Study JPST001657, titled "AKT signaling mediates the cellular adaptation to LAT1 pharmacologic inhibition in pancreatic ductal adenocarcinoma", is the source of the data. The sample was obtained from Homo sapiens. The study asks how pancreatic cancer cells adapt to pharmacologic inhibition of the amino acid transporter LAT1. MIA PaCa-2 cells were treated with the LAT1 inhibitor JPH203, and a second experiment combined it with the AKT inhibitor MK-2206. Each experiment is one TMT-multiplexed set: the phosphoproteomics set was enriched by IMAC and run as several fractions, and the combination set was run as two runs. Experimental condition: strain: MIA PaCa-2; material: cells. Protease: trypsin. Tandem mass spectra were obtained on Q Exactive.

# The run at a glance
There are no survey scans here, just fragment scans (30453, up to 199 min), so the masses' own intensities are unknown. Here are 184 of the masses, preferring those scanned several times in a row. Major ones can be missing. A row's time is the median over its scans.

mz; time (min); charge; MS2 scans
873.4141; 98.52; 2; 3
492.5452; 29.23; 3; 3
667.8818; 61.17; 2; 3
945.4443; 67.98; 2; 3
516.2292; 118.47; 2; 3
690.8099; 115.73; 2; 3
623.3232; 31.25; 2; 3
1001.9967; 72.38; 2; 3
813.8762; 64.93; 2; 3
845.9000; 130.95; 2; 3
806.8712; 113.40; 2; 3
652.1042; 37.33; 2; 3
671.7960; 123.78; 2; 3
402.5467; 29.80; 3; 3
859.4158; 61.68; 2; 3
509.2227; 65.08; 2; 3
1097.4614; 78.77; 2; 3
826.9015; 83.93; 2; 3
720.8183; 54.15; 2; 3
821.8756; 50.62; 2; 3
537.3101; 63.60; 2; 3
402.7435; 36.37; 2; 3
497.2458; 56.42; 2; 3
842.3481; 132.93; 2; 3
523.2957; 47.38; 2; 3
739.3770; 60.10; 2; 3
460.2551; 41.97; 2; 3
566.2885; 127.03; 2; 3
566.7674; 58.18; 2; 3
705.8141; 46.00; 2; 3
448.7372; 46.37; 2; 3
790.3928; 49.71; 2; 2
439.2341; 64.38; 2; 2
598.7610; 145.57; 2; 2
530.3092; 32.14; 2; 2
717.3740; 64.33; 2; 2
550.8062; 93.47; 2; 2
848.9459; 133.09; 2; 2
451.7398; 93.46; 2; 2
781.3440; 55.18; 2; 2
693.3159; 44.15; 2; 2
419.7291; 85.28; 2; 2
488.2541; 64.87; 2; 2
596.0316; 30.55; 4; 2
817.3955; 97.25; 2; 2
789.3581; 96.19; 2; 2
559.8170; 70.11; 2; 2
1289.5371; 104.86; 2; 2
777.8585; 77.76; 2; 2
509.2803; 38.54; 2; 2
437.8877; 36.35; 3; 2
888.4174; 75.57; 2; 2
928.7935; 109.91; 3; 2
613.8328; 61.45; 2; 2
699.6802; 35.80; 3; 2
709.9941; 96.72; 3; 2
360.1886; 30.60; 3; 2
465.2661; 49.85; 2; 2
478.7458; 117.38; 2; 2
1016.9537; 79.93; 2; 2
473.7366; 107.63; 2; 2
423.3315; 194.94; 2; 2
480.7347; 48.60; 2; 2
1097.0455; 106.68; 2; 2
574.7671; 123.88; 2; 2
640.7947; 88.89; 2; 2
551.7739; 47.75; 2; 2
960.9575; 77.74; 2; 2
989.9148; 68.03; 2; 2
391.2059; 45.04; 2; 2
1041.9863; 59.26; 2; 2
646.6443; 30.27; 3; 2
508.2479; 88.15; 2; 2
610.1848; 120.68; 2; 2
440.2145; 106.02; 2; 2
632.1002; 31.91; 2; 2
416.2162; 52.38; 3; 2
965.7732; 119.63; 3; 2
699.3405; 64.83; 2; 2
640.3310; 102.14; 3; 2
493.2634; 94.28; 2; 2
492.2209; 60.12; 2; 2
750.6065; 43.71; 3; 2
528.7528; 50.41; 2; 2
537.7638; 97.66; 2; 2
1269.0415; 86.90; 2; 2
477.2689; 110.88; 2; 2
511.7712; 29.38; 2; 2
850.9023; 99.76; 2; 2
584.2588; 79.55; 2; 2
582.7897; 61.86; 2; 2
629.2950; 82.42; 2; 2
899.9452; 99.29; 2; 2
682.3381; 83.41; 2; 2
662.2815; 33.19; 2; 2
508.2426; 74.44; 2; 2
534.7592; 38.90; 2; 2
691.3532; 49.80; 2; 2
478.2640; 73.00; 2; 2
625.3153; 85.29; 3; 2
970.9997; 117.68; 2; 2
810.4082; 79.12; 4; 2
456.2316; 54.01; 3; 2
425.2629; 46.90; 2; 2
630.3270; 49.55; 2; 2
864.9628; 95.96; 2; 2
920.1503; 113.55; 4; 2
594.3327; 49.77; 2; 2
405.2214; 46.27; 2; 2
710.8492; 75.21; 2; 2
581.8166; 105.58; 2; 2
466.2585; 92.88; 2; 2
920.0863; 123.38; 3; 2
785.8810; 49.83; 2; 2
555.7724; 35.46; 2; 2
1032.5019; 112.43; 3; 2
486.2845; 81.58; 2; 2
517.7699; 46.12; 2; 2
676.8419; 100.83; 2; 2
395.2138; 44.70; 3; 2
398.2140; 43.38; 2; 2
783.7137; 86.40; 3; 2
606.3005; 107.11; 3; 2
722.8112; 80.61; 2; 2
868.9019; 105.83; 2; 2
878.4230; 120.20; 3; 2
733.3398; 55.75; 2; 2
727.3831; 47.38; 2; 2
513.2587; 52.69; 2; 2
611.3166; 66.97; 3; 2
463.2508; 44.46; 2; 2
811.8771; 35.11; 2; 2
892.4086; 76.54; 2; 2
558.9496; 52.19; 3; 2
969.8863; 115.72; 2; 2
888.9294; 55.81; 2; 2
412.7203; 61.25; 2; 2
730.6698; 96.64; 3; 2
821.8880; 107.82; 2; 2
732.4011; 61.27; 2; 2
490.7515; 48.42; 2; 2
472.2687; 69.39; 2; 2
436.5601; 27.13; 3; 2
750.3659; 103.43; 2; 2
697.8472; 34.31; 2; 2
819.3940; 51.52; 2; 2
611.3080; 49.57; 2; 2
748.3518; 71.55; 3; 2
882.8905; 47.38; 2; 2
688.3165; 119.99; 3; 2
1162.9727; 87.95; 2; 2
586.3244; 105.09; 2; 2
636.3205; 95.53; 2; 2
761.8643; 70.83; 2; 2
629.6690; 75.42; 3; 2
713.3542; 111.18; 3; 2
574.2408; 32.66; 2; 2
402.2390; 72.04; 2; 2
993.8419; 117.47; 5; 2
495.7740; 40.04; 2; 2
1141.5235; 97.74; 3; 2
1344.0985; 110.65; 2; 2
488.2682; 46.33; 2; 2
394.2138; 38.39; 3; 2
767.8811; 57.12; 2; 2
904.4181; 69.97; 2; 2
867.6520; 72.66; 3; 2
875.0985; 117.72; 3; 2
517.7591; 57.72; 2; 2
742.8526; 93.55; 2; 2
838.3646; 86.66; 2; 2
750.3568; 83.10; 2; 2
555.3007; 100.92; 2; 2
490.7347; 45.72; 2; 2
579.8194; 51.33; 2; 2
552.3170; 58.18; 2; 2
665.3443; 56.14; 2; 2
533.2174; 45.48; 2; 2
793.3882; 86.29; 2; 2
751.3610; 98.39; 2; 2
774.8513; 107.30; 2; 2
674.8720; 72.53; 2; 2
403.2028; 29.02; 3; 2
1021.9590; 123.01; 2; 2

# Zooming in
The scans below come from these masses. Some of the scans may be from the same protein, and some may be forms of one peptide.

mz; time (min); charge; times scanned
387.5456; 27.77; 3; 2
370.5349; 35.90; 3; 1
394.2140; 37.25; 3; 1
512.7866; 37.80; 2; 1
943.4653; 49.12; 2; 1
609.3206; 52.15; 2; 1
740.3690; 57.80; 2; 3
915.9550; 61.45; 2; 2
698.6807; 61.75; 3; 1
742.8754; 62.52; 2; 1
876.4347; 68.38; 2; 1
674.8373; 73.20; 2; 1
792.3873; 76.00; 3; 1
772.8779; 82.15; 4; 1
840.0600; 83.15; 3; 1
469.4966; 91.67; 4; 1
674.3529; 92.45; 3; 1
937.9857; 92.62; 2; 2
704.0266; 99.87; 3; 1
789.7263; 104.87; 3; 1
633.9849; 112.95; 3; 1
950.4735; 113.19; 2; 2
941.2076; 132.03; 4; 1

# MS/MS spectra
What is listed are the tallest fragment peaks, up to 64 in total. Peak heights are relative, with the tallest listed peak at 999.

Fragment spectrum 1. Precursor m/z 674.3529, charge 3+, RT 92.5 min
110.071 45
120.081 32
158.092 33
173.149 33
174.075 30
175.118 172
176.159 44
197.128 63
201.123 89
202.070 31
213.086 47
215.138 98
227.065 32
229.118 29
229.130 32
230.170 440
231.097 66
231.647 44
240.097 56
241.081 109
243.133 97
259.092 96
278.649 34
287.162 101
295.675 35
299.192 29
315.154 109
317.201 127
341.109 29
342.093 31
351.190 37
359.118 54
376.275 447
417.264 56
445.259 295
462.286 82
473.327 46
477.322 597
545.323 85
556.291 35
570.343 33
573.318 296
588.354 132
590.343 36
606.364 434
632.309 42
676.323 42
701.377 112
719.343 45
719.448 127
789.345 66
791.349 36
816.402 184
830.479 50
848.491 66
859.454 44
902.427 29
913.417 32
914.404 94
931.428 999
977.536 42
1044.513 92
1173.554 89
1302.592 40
Suggested sequence: (tmt)-SQQQDDIEELETK(tmt), near certain, 99%
From: Serine/threonine-protein kinase WNK1 (WNK1, Q9H4A3)
Annotation:
* 201.123 = int DI-CO
* 213.086 = int ET-H2O
* 215.138 = int IE-CO
* 229.118 = int DI
* 230.170 = tag ion
* 231.097 = int ET
* 241.081 = int EE-H2O
* 243.133 = int IE
* 259.092 = int EE
* 317.201 = b1+
* 359.118 = int QDD
* 376.275 = y1+
* 417.264 = a2+
* 445.259 = b2+
* 477.322 = y2+
* 545.323 = a3+
* 556.291 = b3-NH3+
* 573.318 = b3+
* 588.354 = y3-H2O+
* 606.364 = y3+
* 701.377 = b4+
* 719.448 = y4+
* 816.402 = b5+
* 830.479 = y5-H2O+
* 848.491 = y5+
* 913.417 = b6-H2O+
* 914.404 = b6-NH3+
* 931.428 = b6+
* 977.536 = y6+
* 1044.513 = b7+
* 1173.554 = b8+
* 1302.592 = b9+

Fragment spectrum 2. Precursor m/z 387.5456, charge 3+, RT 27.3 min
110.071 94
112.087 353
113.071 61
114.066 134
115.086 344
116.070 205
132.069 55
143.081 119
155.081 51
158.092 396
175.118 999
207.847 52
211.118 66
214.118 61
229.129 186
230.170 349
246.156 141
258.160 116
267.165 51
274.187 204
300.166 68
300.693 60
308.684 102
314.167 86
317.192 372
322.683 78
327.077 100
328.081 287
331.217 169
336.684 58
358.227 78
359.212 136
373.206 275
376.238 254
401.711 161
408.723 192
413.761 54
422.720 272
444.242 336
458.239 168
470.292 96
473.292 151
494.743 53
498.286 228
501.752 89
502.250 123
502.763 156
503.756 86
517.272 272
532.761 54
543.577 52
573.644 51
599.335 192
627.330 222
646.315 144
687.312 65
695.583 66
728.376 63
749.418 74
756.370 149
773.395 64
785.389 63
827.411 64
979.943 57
Suggested sequence: (tmt)-EREEAAAR, near certain, 99%
From: Bromodomain adjacent to zinc finger domain protein 1A (BAZ1A, Q9NRL2)
Annotation:
* 112.087 = imm R-NH3
* 115.086 = int AA-CO
* 143.081 = int AA
* 158.092 = y1-NH3+
* 175.118 = y1+
* 214.118 = int AAA
* 229.129 = y2-NH3+
* 230.170 = tag ion
* 246.156 = y2+
* 258.160 = b2++
* 300.166 = y3-NH3+
* 314.167 = b3-NH3++
* 317.192 = y3+
* 322.683 = b3++
* 331.217 = a1+
* 359.212 = b1+
* 401.711 = y7++
* 422.720 = b5++
* 458.239 = b6++
* 498.286 = b2-NH3+
* 517.272 = y5+
* 627.330 = b3-NH3+
* 646.315 = y6+
* 756.370 = b4-NH3+
* 773.395 = b4+
* 785.389 = y7-NH3+
* 827.411 = b5-NH3+

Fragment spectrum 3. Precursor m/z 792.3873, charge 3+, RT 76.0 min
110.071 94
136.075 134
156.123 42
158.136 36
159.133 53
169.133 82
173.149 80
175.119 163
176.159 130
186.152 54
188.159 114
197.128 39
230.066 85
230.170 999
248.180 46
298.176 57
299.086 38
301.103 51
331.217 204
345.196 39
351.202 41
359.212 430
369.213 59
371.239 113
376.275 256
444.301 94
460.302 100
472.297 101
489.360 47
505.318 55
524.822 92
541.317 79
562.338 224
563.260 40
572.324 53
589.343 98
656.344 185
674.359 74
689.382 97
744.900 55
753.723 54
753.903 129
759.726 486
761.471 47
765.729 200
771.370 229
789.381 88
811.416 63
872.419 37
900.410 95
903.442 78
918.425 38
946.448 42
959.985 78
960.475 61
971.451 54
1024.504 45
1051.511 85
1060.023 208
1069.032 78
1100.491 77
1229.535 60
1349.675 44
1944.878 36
Suggested sequence: (tmt)-EIS(ph)DDEAEEEK(tmt)GEK(tmt), near certain, 99%
From: Heat shock protein HSP 90-beta (HSP90AB1, P08238) (or a close relative)
Annotation:
* 230.170 = tag ion
* 331.217 = a1+
* 359.212 = b1+
* 376.275 = y1+
* 444.301 = a2+
* 460.302 = y4++
* 472.297 = b2+
* 505.318 = y2+
* 524.822 = y5++
* 541.317 = b3-H3PO4+
* 562.338 = y3+
* 589.343 = y6++
* 656.344 = b4-H3PO4+
* 689.382 = y8++
* 744.900 = y9-H2O++
* 753.903 = y9++
* 759.726 = parent-H3PO4+++
* 771.370 = b5-H3PO4+
* 811.416 = y10++
* 900.410 = b6-H3PO4+
* 903.442 = y12-H3PO4++
* 959.985 = y13-H3PO4++
* 971.451 = b7-H3PO4+
* 1100.491 = b8-H3PO4+
* 1229.535 = b9-H3PO4+

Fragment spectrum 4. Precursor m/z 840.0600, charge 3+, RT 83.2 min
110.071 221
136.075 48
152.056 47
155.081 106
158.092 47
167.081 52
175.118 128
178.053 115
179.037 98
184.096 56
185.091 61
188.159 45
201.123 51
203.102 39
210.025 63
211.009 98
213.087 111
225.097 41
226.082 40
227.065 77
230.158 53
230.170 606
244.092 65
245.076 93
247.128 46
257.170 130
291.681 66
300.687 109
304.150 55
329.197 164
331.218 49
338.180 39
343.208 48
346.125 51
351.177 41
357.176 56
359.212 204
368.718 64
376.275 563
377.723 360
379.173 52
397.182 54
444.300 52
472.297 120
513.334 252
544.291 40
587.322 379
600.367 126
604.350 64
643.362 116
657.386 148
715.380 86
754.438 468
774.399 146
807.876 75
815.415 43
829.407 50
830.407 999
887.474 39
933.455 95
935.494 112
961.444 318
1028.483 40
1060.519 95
Suggested sequence: (tmt)-ELDQDMVTEDEDDPGSHK(tmt), near certain, 99%
From: Bromodomain adjacent to zinc finger domain protein 1A (BAZ1A, Q9NRL2)
Annotation:
* 110.071 = imm H
* 155.081 = int PG
* 185.091 = int DP-CO
* 201.123 = int VT
* 213.087 = int DP
* 225.097 = int SH
* 227.065 = int ED-H2O
* 230.170 = tag ion
* 244.092 = int DQ
* 245.076 = int ED
* 257.170 = y2++
* 291.681 = y3-H2O++
* 300.687 = y3++
* 329.197 = y4++
* 331.218 = a1+
* 346.125 = int TED
* 357.176 = int LDQ
* 359.212 = b1+
* 368.718 = y5-H2O++
* 376.275 = y1+
* 377.723 = y5++
* 379.173 = int PGSH
* 444.300 = a2+
* 472.297 = b2+
* 513.334 = y2+
* 587.322 = b3+
* 600.367 = y3+
* 657.386 = y4+
* 715.380 = b4+
* 754.438 = y5+
* 830.407 = b5+
* 933.455 = a6+
* 961.444 = b6+
* 1060.519 = b7+

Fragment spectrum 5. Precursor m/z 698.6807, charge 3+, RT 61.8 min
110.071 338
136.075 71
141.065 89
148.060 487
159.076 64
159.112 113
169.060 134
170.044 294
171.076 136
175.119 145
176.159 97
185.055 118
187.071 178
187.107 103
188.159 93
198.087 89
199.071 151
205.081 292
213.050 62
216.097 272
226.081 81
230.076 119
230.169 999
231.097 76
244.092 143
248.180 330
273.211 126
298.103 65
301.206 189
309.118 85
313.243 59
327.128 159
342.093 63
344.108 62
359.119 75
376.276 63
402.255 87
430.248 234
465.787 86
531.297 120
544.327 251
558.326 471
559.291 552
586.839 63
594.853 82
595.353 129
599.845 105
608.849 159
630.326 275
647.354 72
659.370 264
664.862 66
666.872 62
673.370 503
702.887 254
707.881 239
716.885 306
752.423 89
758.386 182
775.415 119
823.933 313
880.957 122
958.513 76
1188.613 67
Suggested sequence: (tmt)-AEEAQK(tmt)TESVDNEGE, near certain, 99%
From: High mobility group nucleosome-binding domain-containing protein 3 (HMGN3, Q15651)
Annotation:
* 148.060 = y1+
* 159.112 = int SV-CO
* 187.071 = y2-H2O+
* 187.107 = int SV
* 205.081 = y2+
* 216.097 = int NE-CO
* 226.081 = int NE-H2O
* 230.076 = int DN
* 230.169 = tag ion
* 231.097 = int TE
* 244.092 = int NE
* 273.211 = a1+
* 301.206 = b1+
* 359.119 = int DNE
* 402.255 = a2+
* 430.248 = b2+
* 531.297 = a3+
* 558.326 = b6++
* 559.291 = b3+
* 599.845 = b7-H2O++
* 608.849 = b7++
* 630.326 = b4+
* 664.862 = b8-NH3++
* 673.370 = b8++
* 707.881 = b9-H2O++
* 716.885 = b9++
* 758.386 = b5+
* 823.933 = b11++
* 880.957 = b12++

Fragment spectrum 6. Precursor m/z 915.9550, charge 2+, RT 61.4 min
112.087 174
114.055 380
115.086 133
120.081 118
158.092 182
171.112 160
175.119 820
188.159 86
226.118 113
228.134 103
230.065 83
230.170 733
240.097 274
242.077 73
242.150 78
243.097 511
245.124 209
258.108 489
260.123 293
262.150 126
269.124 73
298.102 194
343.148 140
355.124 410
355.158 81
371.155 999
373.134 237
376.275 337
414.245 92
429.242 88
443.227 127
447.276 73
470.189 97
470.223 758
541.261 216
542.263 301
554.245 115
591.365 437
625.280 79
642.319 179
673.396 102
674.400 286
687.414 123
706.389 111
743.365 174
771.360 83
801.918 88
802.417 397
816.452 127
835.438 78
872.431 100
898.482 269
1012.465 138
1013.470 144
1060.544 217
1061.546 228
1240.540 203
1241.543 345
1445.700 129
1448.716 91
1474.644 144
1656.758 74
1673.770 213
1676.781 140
Suggested sequence: (ac)-ADSGLREPQEDSQK(tmt), near certain, 99%
From: Torsin-1A-interacting protein 2 (TOR1AIP2, Q8NFQ8)
Annotation:
* 112.087 = imm R-NH3
* 114.055 = b1+
* 230.170 = tag ion
* 298.102 = b3-H2O+
* 355.124 = b4-H2O+
* 355.158 = int EPQ
* 373.134 = b4+
* 376.275 = y1+
* 414.245 = int SGLR
* 470.189 = int PQED
* 591.365 = y3+
* 642.319 = b6+
* 706.389 = y4+
* 743.365 = a7+
* 771.360 = b7+
* 801.918 = y12++
* 835.438 = y5+
* 1060.544 = y7+
* 1061.546 = y7+ isotope
* 1240.540 = b11+

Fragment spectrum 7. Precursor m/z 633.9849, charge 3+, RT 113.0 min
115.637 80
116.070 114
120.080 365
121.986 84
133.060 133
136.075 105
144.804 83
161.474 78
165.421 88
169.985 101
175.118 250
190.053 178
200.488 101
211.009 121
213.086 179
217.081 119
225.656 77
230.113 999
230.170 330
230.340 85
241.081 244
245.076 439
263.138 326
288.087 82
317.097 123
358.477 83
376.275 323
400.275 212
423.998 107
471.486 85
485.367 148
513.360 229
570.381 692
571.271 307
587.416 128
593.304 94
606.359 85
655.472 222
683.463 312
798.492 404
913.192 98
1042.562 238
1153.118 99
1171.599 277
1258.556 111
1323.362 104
Suggested sequence: (tmt)-LGLGIDEDEVAAEEPN, near certain, 99%
From: Heat shock protein HSP 90-beta (HSP90AB1, P08238)
Annotation:
* 133.060 = y1+
* 213.086 = y2-NH3+
* 217.081 = int DE-CO
* 230.113 = y2+
* 230.170 = tag ion
* 245.076 = int DE
* 400.275 = b2+
* 485.367 = a3+
* 513.360 = b3+
* 570.381 = b4+
* 655.472 = a5+
* 683.463 = b5+
* 798.492 = b6+
* 1042.562 = b8+
* 1171.599 = b9+

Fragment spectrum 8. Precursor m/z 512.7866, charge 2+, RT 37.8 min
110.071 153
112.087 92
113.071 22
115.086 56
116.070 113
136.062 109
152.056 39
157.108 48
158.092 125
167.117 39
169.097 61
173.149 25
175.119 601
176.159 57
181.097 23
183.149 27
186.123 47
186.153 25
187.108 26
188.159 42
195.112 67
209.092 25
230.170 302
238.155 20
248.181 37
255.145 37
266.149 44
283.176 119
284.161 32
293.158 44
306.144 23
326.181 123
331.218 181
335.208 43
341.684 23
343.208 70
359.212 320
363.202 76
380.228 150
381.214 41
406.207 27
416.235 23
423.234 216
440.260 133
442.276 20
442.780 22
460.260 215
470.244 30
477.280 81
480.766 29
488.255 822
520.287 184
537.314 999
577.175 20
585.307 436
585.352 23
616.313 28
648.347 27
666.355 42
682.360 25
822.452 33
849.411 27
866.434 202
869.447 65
Suggested sequence: (tmt)-EEPPPAR, near certain, 99%
From: Serine/threonine-protein kinase WNK1 (WNK1, Q9H4A3)
Annotation:
* 112.087 = imm R-NH3
* 157.108 = y1-H2O+
* 158.092 = y1-NH3+
* 167.117 = int PP-CO
* 169.097 = int PA
* 175.119 = y1+
* 195.112 = int PP
* 230.170 = tag ion
* 266.149 = int PPA
* 326.181 = y3-NH3+
* 331.218 = a1+
* 343.208 = y3+
* 359.212 = b1+
* 363.202 = int PPPA
* 423.234 = y4-NH3+
* 440.260 = y4+
* 460.260 = a2+
* 470.244 = b2-H2O+
* 488.255 = b2+
* 520.287 = y5-NH3+
* 537.314 = y5+
* 585.307 = b3+
* 648.347 = y6-H2O+
* 666.355 = y6+
* 682.360 = b4+

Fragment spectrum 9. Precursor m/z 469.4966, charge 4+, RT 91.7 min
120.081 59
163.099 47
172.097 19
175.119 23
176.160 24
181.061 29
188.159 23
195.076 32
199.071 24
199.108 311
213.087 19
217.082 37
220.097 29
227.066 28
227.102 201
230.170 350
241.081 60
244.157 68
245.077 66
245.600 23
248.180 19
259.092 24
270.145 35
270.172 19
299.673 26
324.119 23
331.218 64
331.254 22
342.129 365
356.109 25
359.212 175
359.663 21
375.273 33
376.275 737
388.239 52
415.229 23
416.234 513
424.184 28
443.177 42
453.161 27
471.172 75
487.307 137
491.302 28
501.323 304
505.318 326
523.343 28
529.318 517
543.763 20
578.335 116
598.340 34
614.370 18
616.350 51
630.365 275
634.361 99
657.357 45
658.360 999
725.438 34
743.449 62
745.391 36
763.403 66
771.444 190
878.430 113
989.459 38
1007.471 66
Suggested sequence: (tmt)-EGLELPEDEEEK(tmt), near certain, 99%
From: Heat shock protein HSP 90-beta (HSP90AB1, P08238) (or a close relative)
Annotation:
* 199.108 = int PE-CO
* 217.082 = int ED-CO
* 227.066 = int ED-H2O
* 227.102 = int PE
* 230.170 = tag ion
* 241.081 = int EE-H2O
* 244.157 = y2-H2O++
* 245.077 = int ED
* 259.092 = int EE
* 324.119 = int PED-H2O
* 331.218 = a1+
* 342.129 = int PED
* 359.212 = b1+
* 376.275 = y1+
* 388.239 = a2+
* 416.234 = b2+
* 471.172 = int PEDE
* 487.307 = y2-H2O+
* 501.323 = a3+
* 505.318 = y2+
* 529.318 = b3+
* 543.763 = y7-H2O++
* 616.350 = y3-H2O+
* 630.365 = a4+
* 634.361 = y3+
* 658.360 = b4+
* 743.449 = a5+
* 745.391 = y4-H2O+
* 763.403 = y4+
* 771.444 = b5+
* 878.430 = y5+
* 989.459 = y6-H2O+
* 1007.471 = y6+

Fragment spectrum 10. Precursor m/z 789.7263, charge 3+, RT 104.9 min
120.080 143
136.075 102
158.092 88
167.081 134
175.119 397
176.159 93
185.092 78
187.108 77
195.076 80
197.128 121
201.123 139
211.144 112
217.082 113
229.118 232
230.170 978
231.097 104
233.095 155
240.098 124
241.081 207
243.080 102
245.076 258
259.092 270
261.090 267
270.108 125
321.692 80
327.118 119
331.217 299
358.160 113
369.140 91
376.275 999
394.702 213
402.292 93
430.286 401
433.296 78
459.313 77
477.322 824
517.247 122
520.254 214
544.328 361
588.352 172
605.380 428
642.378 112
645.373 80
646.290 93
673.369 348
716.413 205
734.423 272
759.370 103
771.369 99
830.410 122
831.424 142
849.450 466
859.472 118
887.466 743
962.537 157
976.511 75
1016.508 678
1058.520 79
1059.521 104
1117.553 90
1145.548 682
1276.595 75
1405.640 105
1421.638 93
Suggested sequence: (tmt)-TVNEDVEEMEIDEQTK(tmt), near certain, 99%
From: Bromodomain adjacent to zinc finger domain protein 1A (BAZ1A, Q9NRL2)
Annotation:
* 201.123 = int VE-CO
* 217.082 = int ED-CO
* 229.118 = int VE
* 230.170 = tag ion
* 231.097 = int EE-CO
* 233.095 = int EM-CO
* 241.081 = int EE-H2O
* 243.080 = int EM-H2O
* 245.076 = int ED
* 259.092 = int EE
* 261.090 = int EM
* 331.217 = b1+
* 358.160 = int VEE
* 376.275 = y1+
* 402.292 = a2+
* 430.286 = b2+
* 459.313 = y2-H2O+
* 477.322 = y2+
* 544.328 = b3+
* 588.352 = y3-NH3+
* 605.380 = y3+
* 645.373 = a4+
* 673.369 = b4+
* 716.413 = y4-H2O+
* 734.423 = y4+
* 771.369 = b5-NH3+
* 849.450 = y5+
* 859.472 = a6+
* 887.466 = b6+
* 962.537 = y6+
* 1016.508 = b7+
* 1117.553 = a8+
* 1145.548 = b8+
* 1276.595 = b9+
* 1405.640 = b10+

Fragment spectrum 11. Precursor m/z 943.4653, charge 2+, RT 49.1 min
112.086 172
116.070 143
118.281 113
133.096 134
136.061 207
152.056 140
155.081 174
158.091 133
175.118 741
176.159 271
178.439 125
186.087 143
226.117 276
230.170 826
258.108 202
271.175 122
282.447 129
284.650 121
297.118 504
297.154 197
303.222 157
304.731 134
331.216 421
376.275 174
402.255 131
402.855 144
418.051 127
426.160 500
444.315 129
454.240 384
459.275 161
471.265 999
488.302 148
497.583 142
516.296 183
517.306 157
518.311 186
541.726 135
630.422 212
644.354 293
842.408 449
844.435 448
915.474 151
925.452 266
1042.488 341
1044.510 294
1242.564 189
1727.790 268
Suggested sequence: (tmt)-TAGGQAEAEGAGGEPGAAR, near certain, 99%
From: Nucleotide sugar transporter SLC35D2 (SLC35D2, Q76EJ3)
Annotation:
* 112.086 = imm R-NH3
* 155.081 = int PG
* 158.091 = y1-NH3+
* 175.118 = y1+
* 186.087 = int GQ
* 226.117 = int PGA
* 230.170 = tag ion
* 258.108 = int AEG
* 297.154 = int PGAA
* 303.222 = a1+
* 331.216 = b1+
* 402.255 = b2+
* 454.240 = y5-NH3+
* 459.275 = b3+
* 471.265 = y5+
* 488.302 = a4+
* 516.296 = b4+
* 644.354 = b5+
* 842.408 = y10+
* 844.435 = b7+
* 915.474 = b8+
* 1042.488 = y12+
* 1044.510 = b9+
* 1242.564 = y14+

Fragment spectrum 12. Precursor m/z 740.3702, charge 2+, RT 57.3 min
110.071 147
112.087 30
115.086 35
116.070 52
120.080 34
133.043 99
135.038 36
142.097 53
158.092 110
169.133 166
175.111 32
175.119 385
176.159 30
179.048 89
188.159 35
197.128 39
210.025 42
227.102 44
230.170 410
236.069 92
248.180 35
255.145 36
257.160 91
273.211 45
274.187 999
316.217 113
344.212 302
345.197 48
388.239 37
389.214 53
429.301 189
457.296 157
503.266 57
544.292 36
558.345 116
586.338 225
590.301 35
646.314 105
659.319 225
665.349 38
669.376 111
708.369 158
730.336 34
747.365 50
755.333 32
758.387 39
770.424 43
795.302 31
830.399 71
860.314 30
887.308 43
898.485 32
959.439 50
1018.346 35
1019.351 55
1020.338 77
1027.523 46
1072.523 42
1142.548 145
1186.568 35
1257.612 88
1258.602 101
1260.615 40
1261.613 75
Suggested sequence: (tmt)-NIEM(ox)TQEDVR, near certain, 99%
From: U5 small nuclear ribonucleoprotein 200 kDa helicase (SNRNP200, O75643)
Annotation:
* 112.087 = imm R-NH3
* 158.092 = y1-NH3+
* 175.119 = y1+
* 230.170 = tag ion
* 257.160 = y2-NH3+
* 274.187 = y2+
* 316.217 = a1+
* 344.212 = b1+
* 389.214 = y3+
* 429.301 = a2+
* 457.296 = b2+
* 558.345 = a3+
* 586.338 = b3+
* 646.314 = y5+
* 669.376 = b4-CH4SO+
* 708.369 = parent-CH4SO++
* 730.336 = y6-NH3+
* 747.365 = y6+
* 770.424 = b5-CH4SO+
* 830.399 = y7-CH4SO+
* 898.485 = b6-CH4SO+
* 959.439 = y8-CH4SO+
* 1027.523 = b7-CH4SO+
* 1072.523 = y9-CH4SO+
* 1142.548 = b8-CH4SO+

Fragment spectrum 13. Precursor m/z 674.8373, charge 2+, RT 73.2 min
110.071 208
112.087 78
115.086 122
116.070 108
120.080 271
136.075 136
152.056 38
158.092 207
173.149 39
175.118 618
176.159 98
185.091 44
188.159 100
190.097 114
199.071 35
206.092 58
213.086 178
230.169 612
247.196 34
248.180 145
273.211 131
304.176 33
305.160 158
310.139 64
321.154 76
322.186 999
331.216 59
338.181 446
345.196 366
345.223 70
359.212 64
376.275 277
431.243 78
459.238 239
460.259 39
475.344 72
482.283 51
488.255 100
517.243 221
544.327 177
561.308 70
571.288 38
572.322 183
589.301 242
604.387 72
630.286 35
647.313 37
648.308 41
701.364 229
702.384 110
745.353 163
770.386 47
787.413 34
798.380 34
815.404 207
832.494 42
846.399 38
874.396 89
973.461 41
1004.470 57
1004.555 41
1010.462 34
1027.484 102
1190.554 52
Suggested sequence: (tmt)-DNLENPDFR, near certain, 99%
From: 1-phosphatidylinositol 4,5-bisphosphate phosphodiesterase gamma-2 (PLCG2, P16885)
Annotation:
* 112.087 = imm R-NH3
* 120.080 = imm F
* 158.092 = y1-NH3+
* 175.118 = y1+
* 185.091 = int PD-CO
* 213.086 = int PD
* 230.169 = tag ion
* 304.176 = y2-H2O+
* 305.160 = y2-NH3+
* 322.186 = y2+
* 345.196 = b1+
* 431.243 = a2+
* 459.238 = b2+
* 517.243 = y4-NH3+
* 544.327 = a3+
* 572.322 = b3+
* 648.308 = y5+
* 701.364 = b4+
* 787.413 = a5+
* 798.380 = b5-NH3+
* 815.404 = b5+
* 1004.470 = y8+
* 1010.462 = b7-NH3+
* 1027.484 = b7+

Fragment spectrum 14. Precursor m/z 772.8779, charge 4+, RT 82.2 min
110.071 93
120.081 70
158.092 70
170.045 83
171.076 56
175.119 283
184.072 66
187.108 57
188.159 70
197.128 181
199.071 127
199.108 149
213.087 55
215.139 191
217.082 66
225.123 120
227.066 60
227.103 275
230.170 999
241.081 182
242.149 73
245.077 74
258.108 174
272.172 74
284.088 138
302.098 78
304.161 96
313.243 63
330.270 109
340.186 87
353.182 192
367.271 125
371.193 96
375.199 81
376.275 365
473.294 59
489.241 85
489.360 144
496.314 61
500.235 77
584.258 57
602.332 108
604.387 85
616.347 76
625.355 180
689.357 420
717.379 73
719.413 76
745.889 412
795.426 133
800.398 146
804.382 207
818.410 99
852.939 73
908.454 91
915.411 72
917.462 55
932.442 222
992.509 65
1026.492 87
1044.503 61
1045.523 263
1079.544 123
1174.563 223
Suggested sequence: unknown

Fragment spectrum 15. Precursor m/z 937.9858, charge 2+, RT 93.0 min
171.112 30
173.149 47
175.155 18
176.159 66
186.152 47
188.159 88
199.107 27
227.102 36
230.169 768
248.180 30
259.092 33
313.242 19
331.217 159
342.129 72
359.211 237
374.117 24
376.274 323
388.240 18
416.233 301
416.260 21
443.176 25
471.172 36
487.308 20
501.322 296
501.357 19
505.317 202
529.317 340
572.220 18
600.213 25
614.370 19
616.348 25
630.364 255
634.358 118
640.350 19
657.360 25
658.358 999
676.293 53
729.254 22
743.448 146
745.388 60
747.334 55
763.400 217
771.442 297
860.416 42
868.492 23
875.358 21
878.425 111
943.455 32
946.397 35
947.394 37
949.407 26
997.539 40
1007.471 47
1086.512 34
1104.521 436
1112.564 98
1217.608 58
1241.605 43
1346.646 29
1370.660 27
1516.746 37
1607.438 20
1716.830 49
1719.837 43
Same neutral mass as scan 9, in a different charge state. Shared peaks include scan 9's b4+, b5+, y1+, y2+, y3+, y4+, y5+ and y6+.
Suggested sequence: (tmt)-EGLELPEDEEEK(tmt), near certain, 99%
From: Heat shock protein HSP 90-beta (HSP90AB1, P08238) (or a close relative)
Annotation:
* 171.112 = int GL
* 199.107 = int PE-CO
* 227.102 = int PE
* 230.169 = tag ion
* 259.092 = int EE
* 331.217 = a1+
* 342.129 = int PED
* 359.211 = b1+
* 374.117 = int EDE
* 376.274 = y1+
* 388.240 = a2+
* 416.233 = b2+
* 471.172 = int PEDE
* 487.308 = y2-H2O+
* 501.322 = a3+
* 505.317 = y2+
* 529.317 = b3+
* 600.213 = int PEDEE
* 616.348 = y3-H2O+
* 630.364 = a4+
* 634.358 = y3+
* 640.350 = b4-H2O+
* 658.358 = b4+
* 729.254 = int PEDEEE
* 743.448 = a5+
* 745.388 = y4-H2O+
* 763.400 = y4+
* 771.442 = b5+
* 860.416 = y5-H2O+
* 868.492 = b6+
* 878.425 = y5+
* 997.539 = b7+
* 1007.471 = y6+
* 1086.512 = y7-H2O+
* 1104.521 = y7+
* 1112.564 = b8+
* 1217.608 = y8+
* 1241.605 = b9+
* 1346.646 = y9+
* 1370.660 = b10+
* 1516.746 = y11+

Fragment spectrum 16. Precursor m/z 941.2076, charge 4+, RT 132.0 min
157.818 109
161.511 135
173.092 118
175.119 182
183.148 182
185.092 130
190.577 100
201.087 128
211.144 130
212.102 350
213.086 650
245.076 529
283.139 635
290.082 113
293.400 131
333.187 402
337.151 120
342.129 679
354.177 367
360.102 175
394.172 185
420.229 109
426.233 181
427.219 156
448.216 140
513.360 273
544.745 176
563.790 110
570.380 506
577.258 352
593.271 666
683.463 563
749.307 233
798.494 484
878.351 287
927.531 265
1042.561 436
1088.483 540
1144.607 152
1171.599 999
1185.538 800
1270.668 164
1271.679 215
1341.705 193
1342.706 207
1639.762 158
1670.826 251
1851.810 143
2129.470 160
Relative to scan 7, the neutral mass is about 1861.87 Da heavier. Recurring here: that scan's b3+, b4+, b5+, b6+, b8+ and b9+.
Suggested sequence: (tmt)-LGLGIDEDEVAAEEPNAAVPDEIPPLEGDEDASR, near certain, 99%
From: Heat shock protein HSP 90-beta (HSP90AB1, P08238)
Annotation:
* 173.092 = int AE-CO
* 175.119 = y1+
* 183.148 = int IP-CO
* 185.092 = int PD-CO
* 201.087 = int AE
* 211.144 = int IP
* 212.102 = int PN
* 213.086 = int PD
* 245.076 = int DE
* 283.139 = int PNA
* 333.187 = y3+
* 342.129 = int PDE
* 354.177 = int PNAA
* 360.102 = int DED
* 448.216 = y4+
* 513.360 = b3+
* 544.745 = y10++
* 570.380 = b4+
* 577.258 = y5+
* 593.271 = y11++
* 683.463 = b5+
* 749.307 = y7+
* 798.494 = b6+
* 878.351 = y8+
* 927.531 = b7+
* 1042.561 = b8+
* 1088.483 = y10+
* 1171.599 = b9+
* 1185.538 = y11+
* 1270.668 = b10+
* 1271.679 = b10+ isotope
* 1341.705 = b11+
* 1342.706 = b11+ isotope
* 1639.762 = y15+
* 1670.826 = b14+

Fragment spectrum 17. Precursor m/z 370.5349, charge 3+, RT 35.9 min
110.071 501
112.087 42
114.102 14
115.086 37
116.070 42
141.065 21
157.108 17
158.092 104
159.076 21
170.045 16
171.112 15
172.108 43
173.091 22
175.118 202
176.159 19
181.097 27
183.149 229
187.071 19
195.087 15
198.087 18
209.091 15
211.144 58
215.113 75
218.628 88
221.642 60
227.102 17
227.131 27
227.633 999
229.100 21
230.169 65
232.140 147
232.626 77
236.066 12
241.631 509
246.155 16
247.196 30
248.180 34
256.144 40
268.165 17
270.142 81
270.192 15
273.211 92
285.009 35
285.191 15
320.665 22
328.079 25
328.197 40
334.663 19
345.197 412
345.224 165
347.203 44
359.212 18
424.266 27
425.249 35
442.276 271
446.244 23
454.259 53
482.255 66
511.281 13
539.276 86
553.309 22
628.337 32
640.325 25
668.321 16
Suggested sequence: (tmt)-DHGEPIGR, near certain, 99%
From: Heat shock protein HSP 90-beta (HSP90AB1, P08238) (or a close relative)
Annotation:
* 110.071 = imm H
* 112.087 = imm R-NH3
* 157.108 = y1-H2O+
* 158.092 = y1-NH3+
* 159.076 = int GE-CO
* 171.112 = int IG
* 175.118 = y1+
* 183.149 = int PI-CO
* 187.071 = int GE
* 195.087 = int HG
* 209.091 = int EP-H2O
* 211.144 = int PI
* 215.113 = y2-NH3+
* 221.642 = y4++
* 227.102 = int EP
* 230.169 = tag ion
* 232.140 = y2+
* 232.626 = b2-H2O++
* 241.631 = b2++
* 268.165 = int PIG
* 270.142 = b3++
* 328.197 = y3-NH3+
* 334.663 = b4++
* 345.197 = b1+
* 345.224 = y3+
* 424.266 = y4-H2O+
* 425.249 = y4-NH3+
* 442.276 = y4+
* 454.259 = a2+
* 482.255 = b2+
* 511.281 = a3+
* 539.276 = b3+
* 553.309 = y5-H2O+
* 628.337 = y6+
* 640.325 = a4+
* 668.321 = b4+

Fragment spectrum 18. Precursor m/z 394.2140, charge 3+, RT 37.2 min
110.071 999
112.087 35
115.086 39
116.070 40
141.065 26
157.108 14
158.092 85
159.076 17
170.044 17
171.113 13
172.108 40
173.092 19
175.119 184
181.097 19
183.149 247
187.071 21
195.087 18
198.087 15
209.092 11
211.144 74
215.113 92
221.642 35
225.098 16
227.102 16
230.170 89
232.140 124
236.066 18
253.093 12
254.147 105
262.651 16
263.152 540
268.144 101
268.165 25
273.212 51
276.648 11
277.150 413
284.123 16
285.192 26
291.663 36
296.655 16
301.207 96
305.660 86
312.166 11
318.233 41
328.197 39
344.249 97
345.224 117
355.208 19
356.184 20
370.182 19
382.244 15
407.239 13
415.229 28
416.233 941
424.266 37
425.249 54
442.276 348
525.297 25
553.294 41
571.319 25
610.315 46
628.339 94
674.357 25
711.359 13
Compared with scan 17, the neutral mass is about 71.04 Da heavier. Recurring here: scan 17's y1+, y2+, y3+, y4+, y4++ and y6+. Moved by the same mass, divided by the ion's charge: that scan's b1+ to 416.233 (b2+ here), b2+ to 553.294 (b3+ here), b2++ to 277.150 (b3++ here), b3+ to 610.315 (b4+ here), b3++ to 305.660 (b4++ here).
Suggested sequence: (tmt)-ADHGEPIGR, near certain, 99%
From: Heat shock protein HSP 90-beta (HSP90AB1, P08238) (or a close relative)
Annotation:
* 110.071 = imm H
* 112.087 = imm R-NH3
* 157.108 = y1-H2O+
* 158.092 = y1-NH3+
* 159.076 = int GE-CO
* 171.113 = int IG
* 175.119 = y1+
* 183.149 = int PI-CO
* 187.071 = int GE
* 195.087 = int HG
* 209.092 = int EP-H2O
* 211.144 = int PI
* 215.113 = y2-NH3+
* 221.642 = y4++
* 225.098 = int DH-CO
* 227.102 = int EP
* 230.170 = tag ion
* 232.140 = y2+
* 253.093 = int DH
* 268.144 = b3-H2O++
* 268.165 = int PIG
* 273.212 = a1+
* 277.150 = b3++
* 284.123 = int GEP
* 296.655 = b4-H2O++
* 301.207 = b1+
* 305.660 = b4++
* 328.197 = y3-NH3+
* 345.224 = y3+
* 370.182 = b5++
* 416.233 = b2+
* 424.266 = y4-H2O+
* 425.249 = y4-NH3+
* 442.276 = y4+
* 525.297 = a3+
* 553.294 = b3+
* 571.319 = y5+
* 610.315 = b4+
* 628.339 = y6+

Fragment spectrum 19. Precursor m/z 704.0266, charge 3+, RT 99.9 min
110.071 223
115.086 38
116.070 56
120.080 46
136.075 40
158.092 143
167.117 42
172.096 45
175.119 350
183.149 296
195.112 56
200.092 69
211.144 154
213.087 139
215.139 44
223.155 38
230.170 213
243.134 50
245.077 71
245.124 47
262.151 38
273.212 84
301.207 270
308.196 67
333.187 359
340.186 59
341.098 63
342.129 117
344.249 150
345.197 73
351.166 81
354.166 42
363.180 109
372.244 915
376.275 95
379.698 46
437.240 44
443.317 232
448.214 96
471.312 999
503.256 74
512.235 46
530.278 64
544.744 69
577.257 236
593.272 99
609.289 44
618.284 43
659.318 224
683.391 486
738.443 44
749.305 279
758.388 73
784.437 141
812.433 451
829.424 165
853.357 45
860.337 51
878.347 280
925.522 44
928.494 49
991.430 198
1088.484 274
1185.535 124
Relative to scan 16, this peptide measures about 1651.74 Da lighter. Shared peaks include scan 16's y4+, y5+, y7+, y8+, y10+, y10++, y11+ and y11++.
Suggested sequence: (tmt)-AAVPDEIPPLEGDEDASR, very likely, 90%
From: Heat shock protein HSP 90-beta (HSP90AB1, P08238)
Annotation:
* 158.092 = y1-NH3+
* 167.117 = int PP-CO
* 175.119 = y1+
* 183.149 = int IP-CO
* 195.112 = int PP
* 211.144 = int IP
* 213.087 = int PD
* 215.139 = int EI-CO
* 230.170 = tag ion
* 243.134 = int EI
* 245.077 = int DE
* 245.124 = y2-NH3+
* 262.151 = y2+
* 273.212 = a1+
* 301.207 = b1+
* 308.196 = int IPP
* 333.187 = y3+
* 340.186 = int EIP
* 342.129 = int PDE
* 344.249 = a2+
* 372.244 = b2+
* 437.240 = int EIPP
* 443.317 = a3+
* 448.214 = y4+
* 471.312 = b3+
* 512.235 = int PLEGD
* 544.744 = y10++
* 577.257 = y5+
* 593.272 = y11++
* 609.289 = int PPLEGD
* 683.391 = b5+
* 749.305 = y7+
* 784.437 = a6+
* 812.433 = b6+
* 860.337 = y8-H2O+
* 878.347 = y8+
* 925.522 = b7+
* 991.430 = y9+
* 1088.484 = y10+
* 1185.535 = y11+

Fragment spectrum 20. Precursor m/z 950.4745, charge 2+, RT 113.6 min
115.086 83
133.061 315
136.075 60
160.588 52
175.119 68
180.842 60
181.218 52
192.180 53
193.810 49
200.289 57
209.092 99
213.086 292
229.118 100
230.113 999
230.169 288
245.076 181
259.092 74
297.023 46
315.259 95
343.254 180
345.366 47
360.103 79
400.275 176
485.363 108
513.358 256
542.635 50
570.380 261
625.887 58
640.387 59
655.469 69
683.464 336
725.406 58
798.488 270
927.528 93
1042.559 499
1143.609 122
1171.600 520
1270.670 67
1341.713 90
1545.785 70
Same neutral mass as scan 7, in a different charge state. Recurring here: scan 7's b3+, b4+, b5+, b6+, b8+, b9+, y1+ and y2+.
Suggested sequence: (tmt)-LGLGIDEDEVAAEEPN, near certain, 99%
From: Heat shock protein HSP 90-beta (HSP90AB1, P08238)
Annotation:
* 133.061 = y1+
* 213.086 = y2-NH3+
* 229.118 = int ID
* 230.113 = y2+
* 230.169 = tag ion
* 245.076 = int DE
* 259.092 = int EE
* 315.259 = a1+
* 343.254 = b1+
* 360.103 = int DED
* 400.275 = b2+
* 485.363 = a3+
* 513.358 = b3+
* 570.380 = b4+
* 655.469 = a5+
* 683.464 = b5+
* 798.488 = b6+
* 927.528 = b7+
* 1042.559 = b8+
* 1143.609 = a9+
* 1171.600 = b9+
* 1270.670 = b10+
* 1341.713 = b11+

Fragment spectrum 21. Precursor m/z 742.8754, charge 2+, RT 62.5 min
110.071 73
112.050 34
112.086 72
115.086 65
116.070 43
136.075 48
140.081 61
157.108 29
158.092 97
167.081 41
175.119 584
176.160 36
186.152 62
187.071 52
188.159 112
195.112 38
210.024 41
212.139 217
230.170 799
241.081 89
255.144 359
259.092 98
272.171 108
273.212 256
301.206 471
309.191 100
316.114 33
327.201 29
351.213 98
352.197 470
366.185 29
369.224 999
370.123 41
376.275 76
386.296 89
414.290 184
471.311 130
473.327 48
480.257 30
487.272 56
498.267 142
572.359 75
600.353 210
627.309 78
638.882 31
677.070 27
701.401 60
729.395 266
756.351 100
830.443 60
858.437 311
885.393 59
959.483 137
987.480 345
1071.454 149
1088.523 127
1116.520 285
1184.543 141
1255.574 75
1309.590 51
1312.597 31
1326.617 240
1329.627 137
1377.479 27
Suggested sequence: (tmt)-ALGEEEEEPPR, near certain, 99%
From: Zinc finger protein 428 (ZNF428, Q96B54)
Annotation:
* 112.086 = imm R-NH3
* 157.108 = y1-H2O+
* 158.092 = y1-NH3+
* 175.119 = y1+
* 187.071 = int GE
* 195.112 = int PP
* 230.170 = tag ion
* 241.081 = int EE-H2O
* 255.144 = y2-NH3+
* 259.092 = int EE
* 272.171 = y2+
* 273.212 = a1+
* 301.206 = b1+
* 316.114 = int GEE
* 351.213 = y3-H2O+
* 352.197 = y3-NH3+
* 369.224 = y3+
* 386.296 = a2+
* 414.290 = b2+
* 471.311 = b3+
* 480.257 = y4-H2O+
* 498.267 = y4+
* 572.359 = a4+
* 600.353 = b4+
* 627.309 = y5+
* 701.401 = a5+
* 729.395 = b5+
* 756.351 = y6+
* 830.443 = a6+
* 858.437 = b6+
* 885.393 = y7+
* 959.483 = a7+
* 987.480 = b7+
* 1071.454 = y9+
* 1088.523 = a8+
* 1116.520 = b8+
* 1184.543 = y10+

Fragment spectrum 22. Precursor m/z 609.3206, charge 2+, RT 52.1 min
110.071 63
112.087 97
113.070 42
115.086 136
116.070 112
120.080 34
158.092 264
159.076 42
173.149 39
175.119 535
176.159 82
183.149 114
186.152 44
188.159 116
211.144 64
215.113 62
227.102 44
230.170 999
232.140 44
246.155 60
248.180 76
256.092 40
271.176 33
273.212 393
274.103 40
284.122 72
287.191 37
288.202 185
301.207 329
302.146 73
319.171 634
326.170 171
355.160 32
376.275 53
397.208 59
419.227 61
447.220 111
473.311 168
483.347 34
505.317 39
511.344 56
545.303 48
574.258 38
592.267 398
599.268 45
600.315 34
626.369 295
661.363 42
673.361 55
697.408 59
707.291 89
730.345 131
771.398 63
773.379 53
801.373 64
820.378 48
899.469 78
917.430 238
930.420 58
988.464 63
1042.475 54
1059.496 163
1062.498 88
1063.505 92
Suggested sequence: (tmt)-APLDASDSGR, near certain, 99%
From: Bromodomain adjacent to zinc finger domain protein 1A (BAZ1A, Q9NRL2)
Annotation:
* 112.087 = imm R-NH3
* 158.092 = y1-NH3+
* 159.076 = int AS
* 175.119 = y1+
* 183.149 = int PL-CO
* 211.144 = int PL
* 215.113 = y2-NH3+
* 230.170 = tag ion
* 232.140 = y2+
* 256.092 = int DAS-H2O
* 273.212 = a1+
* 274.103 = int DAS
* 301.207 = b1+
* 302.146 = y3-NH3+
* 319.171 = y3+
* 326.170 = int PLD
* 397.208 = int PLDA
* 483.347 = a3+
* 511.344 = b3+
* 574.258 = y6-H2O+
* 592.267 = y6+
* 599.268 = int PLDASD
* 600.315 = parent-H2O++
* 626.369 = b4+
* 697.408 = b5+
* 707.291 = y7+
* 820.378 = y8+
* 899.469 = b7+
* 917.430 = y9+

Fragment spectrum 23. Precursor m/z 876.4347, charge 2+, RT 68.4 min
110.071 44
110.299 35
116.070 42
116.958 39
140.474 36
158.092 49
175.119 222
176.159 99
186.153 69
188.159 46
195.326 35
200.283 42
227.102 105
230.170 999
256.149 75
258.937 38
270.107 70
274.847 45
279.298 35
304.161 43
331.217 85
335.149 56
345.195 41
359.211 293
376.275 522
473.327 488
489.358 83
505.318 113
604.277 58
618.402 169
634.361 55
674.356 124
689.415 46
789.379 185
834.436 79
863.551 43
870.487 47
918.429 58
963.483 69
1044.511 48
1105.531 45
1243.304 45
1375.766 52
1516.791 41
Relative to scan 3, this peptide measures about 623.29 Da lighter. The peaks in common include scan 3's b1+, y1+ and y2+.
Suggested sequence: (tmt)-EISDDEAEEEK(tmt), near certain, 99%
From: Heat shock protein HSP 90-beta (HSP90AB1, P08238) (or a close relative)
Annotation:
* 230.170 = tag ion
* 331.217 = a1+
* 359.211 = b1+
* 376.275 = y1+
* 505.318 = y2+
* 634.361 = y3+
* 674.356 = b4+
* 789.379 = b5+
* 834.436 = y5+
* 918.429 = b6+
* 963.483 = y6+

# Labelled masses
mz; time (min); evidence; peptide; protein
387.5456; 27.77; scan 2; (tmt)-EREEAAAR; BAZ1A
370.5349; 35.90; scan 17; (tmt)-DHGEPIGR; HSP90AB1 (or a close relative)
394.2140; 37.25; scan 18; (tmt)-ADHGEPIGR; HSP90AB1 (or a close relative)
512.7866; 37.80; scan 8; (tmt)-EEPPPAR; WNK1
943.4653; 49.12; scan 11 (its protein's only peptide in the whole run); (tmt)-TAGGQAEAEGAGGEPGAAR; SLC35D2 (rests on one peptide)
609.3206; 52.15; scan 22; (tmt)-APLDASDSGR; BAZ1A
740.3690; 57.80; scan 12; (tmt)-NIEM(ox)TQEDVR; SNRNP200
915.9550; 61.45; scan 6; (ac)-ADSGLREPQEDSQK(tmt); TOR1AIP2
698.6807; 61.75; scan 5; (tmt)-AEEAQK(tmt)TESVDNEGE; HMGN3
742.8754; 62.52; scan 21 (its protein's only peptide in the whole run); (tmt)-ALGEEEEEPPR; ZNF428 (rests on one peptide)
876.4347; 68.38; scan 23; (tmt)-EISDDEAEEEK(tmt); HSP90AB1 (or a close relative)
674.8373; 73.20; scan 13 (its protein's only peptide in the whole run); (tmt)-DNLENPDFR; PLCG2 (rests on one peptide)
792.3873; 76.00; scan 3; (tmt)-EIS(ph)DDEAEEEK(tmt)GEK(tmt); HSP90AB1 (or a close relative)
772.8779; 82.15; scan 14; unlabelled; -
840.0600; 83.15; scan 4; (tmt)-ELDQDMVTEDEDDPGSHK(tmt); BAZ1A
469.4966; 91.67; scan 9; (tmt)-EGLELPEDEEEK(tmt); HSP90AB1 (or a close relative)
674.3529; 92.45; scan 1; (tmt)-SQQQDDIEELETK(tmt); WNK1
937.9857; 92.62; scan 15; (tmt)-EGLELPEDEEEK(tmt); HSP90AB1 (or a close relative)
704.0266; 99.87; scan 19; (tmt)-AAVPDEIPPLEGDEDASR; HSP90AB1
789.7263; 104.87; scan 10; (tmt)-TVNEDVEEMEIDEQTK(tmt); BAZ1A
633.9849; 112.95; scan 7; (tmt)-LGLGIDEDEVAAEEPN; HSP90AB1
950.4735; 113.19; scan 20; (tmt)-LGLGIDEDEVAAEEPN; HSP90AB1
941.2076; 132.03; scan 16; (tmt)-LGLGIDEDEVAAEEPNAAVPDEIPPLEGDEDASR; HSP90AB1

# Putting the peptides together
- Scans 1 and 8: 2 peptides of Serine/threonine-protein kinase WNK1 (WNK1, Q9H4A3). These scans cover residues 176-182 and 198-210 of its 2382 residues.
- Scans 2, 4, 10 and 22: 4 peptides of Bromodomain adjacent to zinc finger domain protein 1A (BAZ1A, Q9NRL2). These scans cover residues 659-666, 724-741, 1030-1045 and 1098-1107 of its 1556 residues.
- Scans 3, 7, 9, 15, 16, 17, 18, 19, 20 and 23: 8 peptides of Heat shock protein HSP 90-beta (HSP90AB1, P08238). These scans cover residues 169-177, 224-237, 539-550 and 686-719 of its 724 residues. 5 of the peptides could also come from a close relative.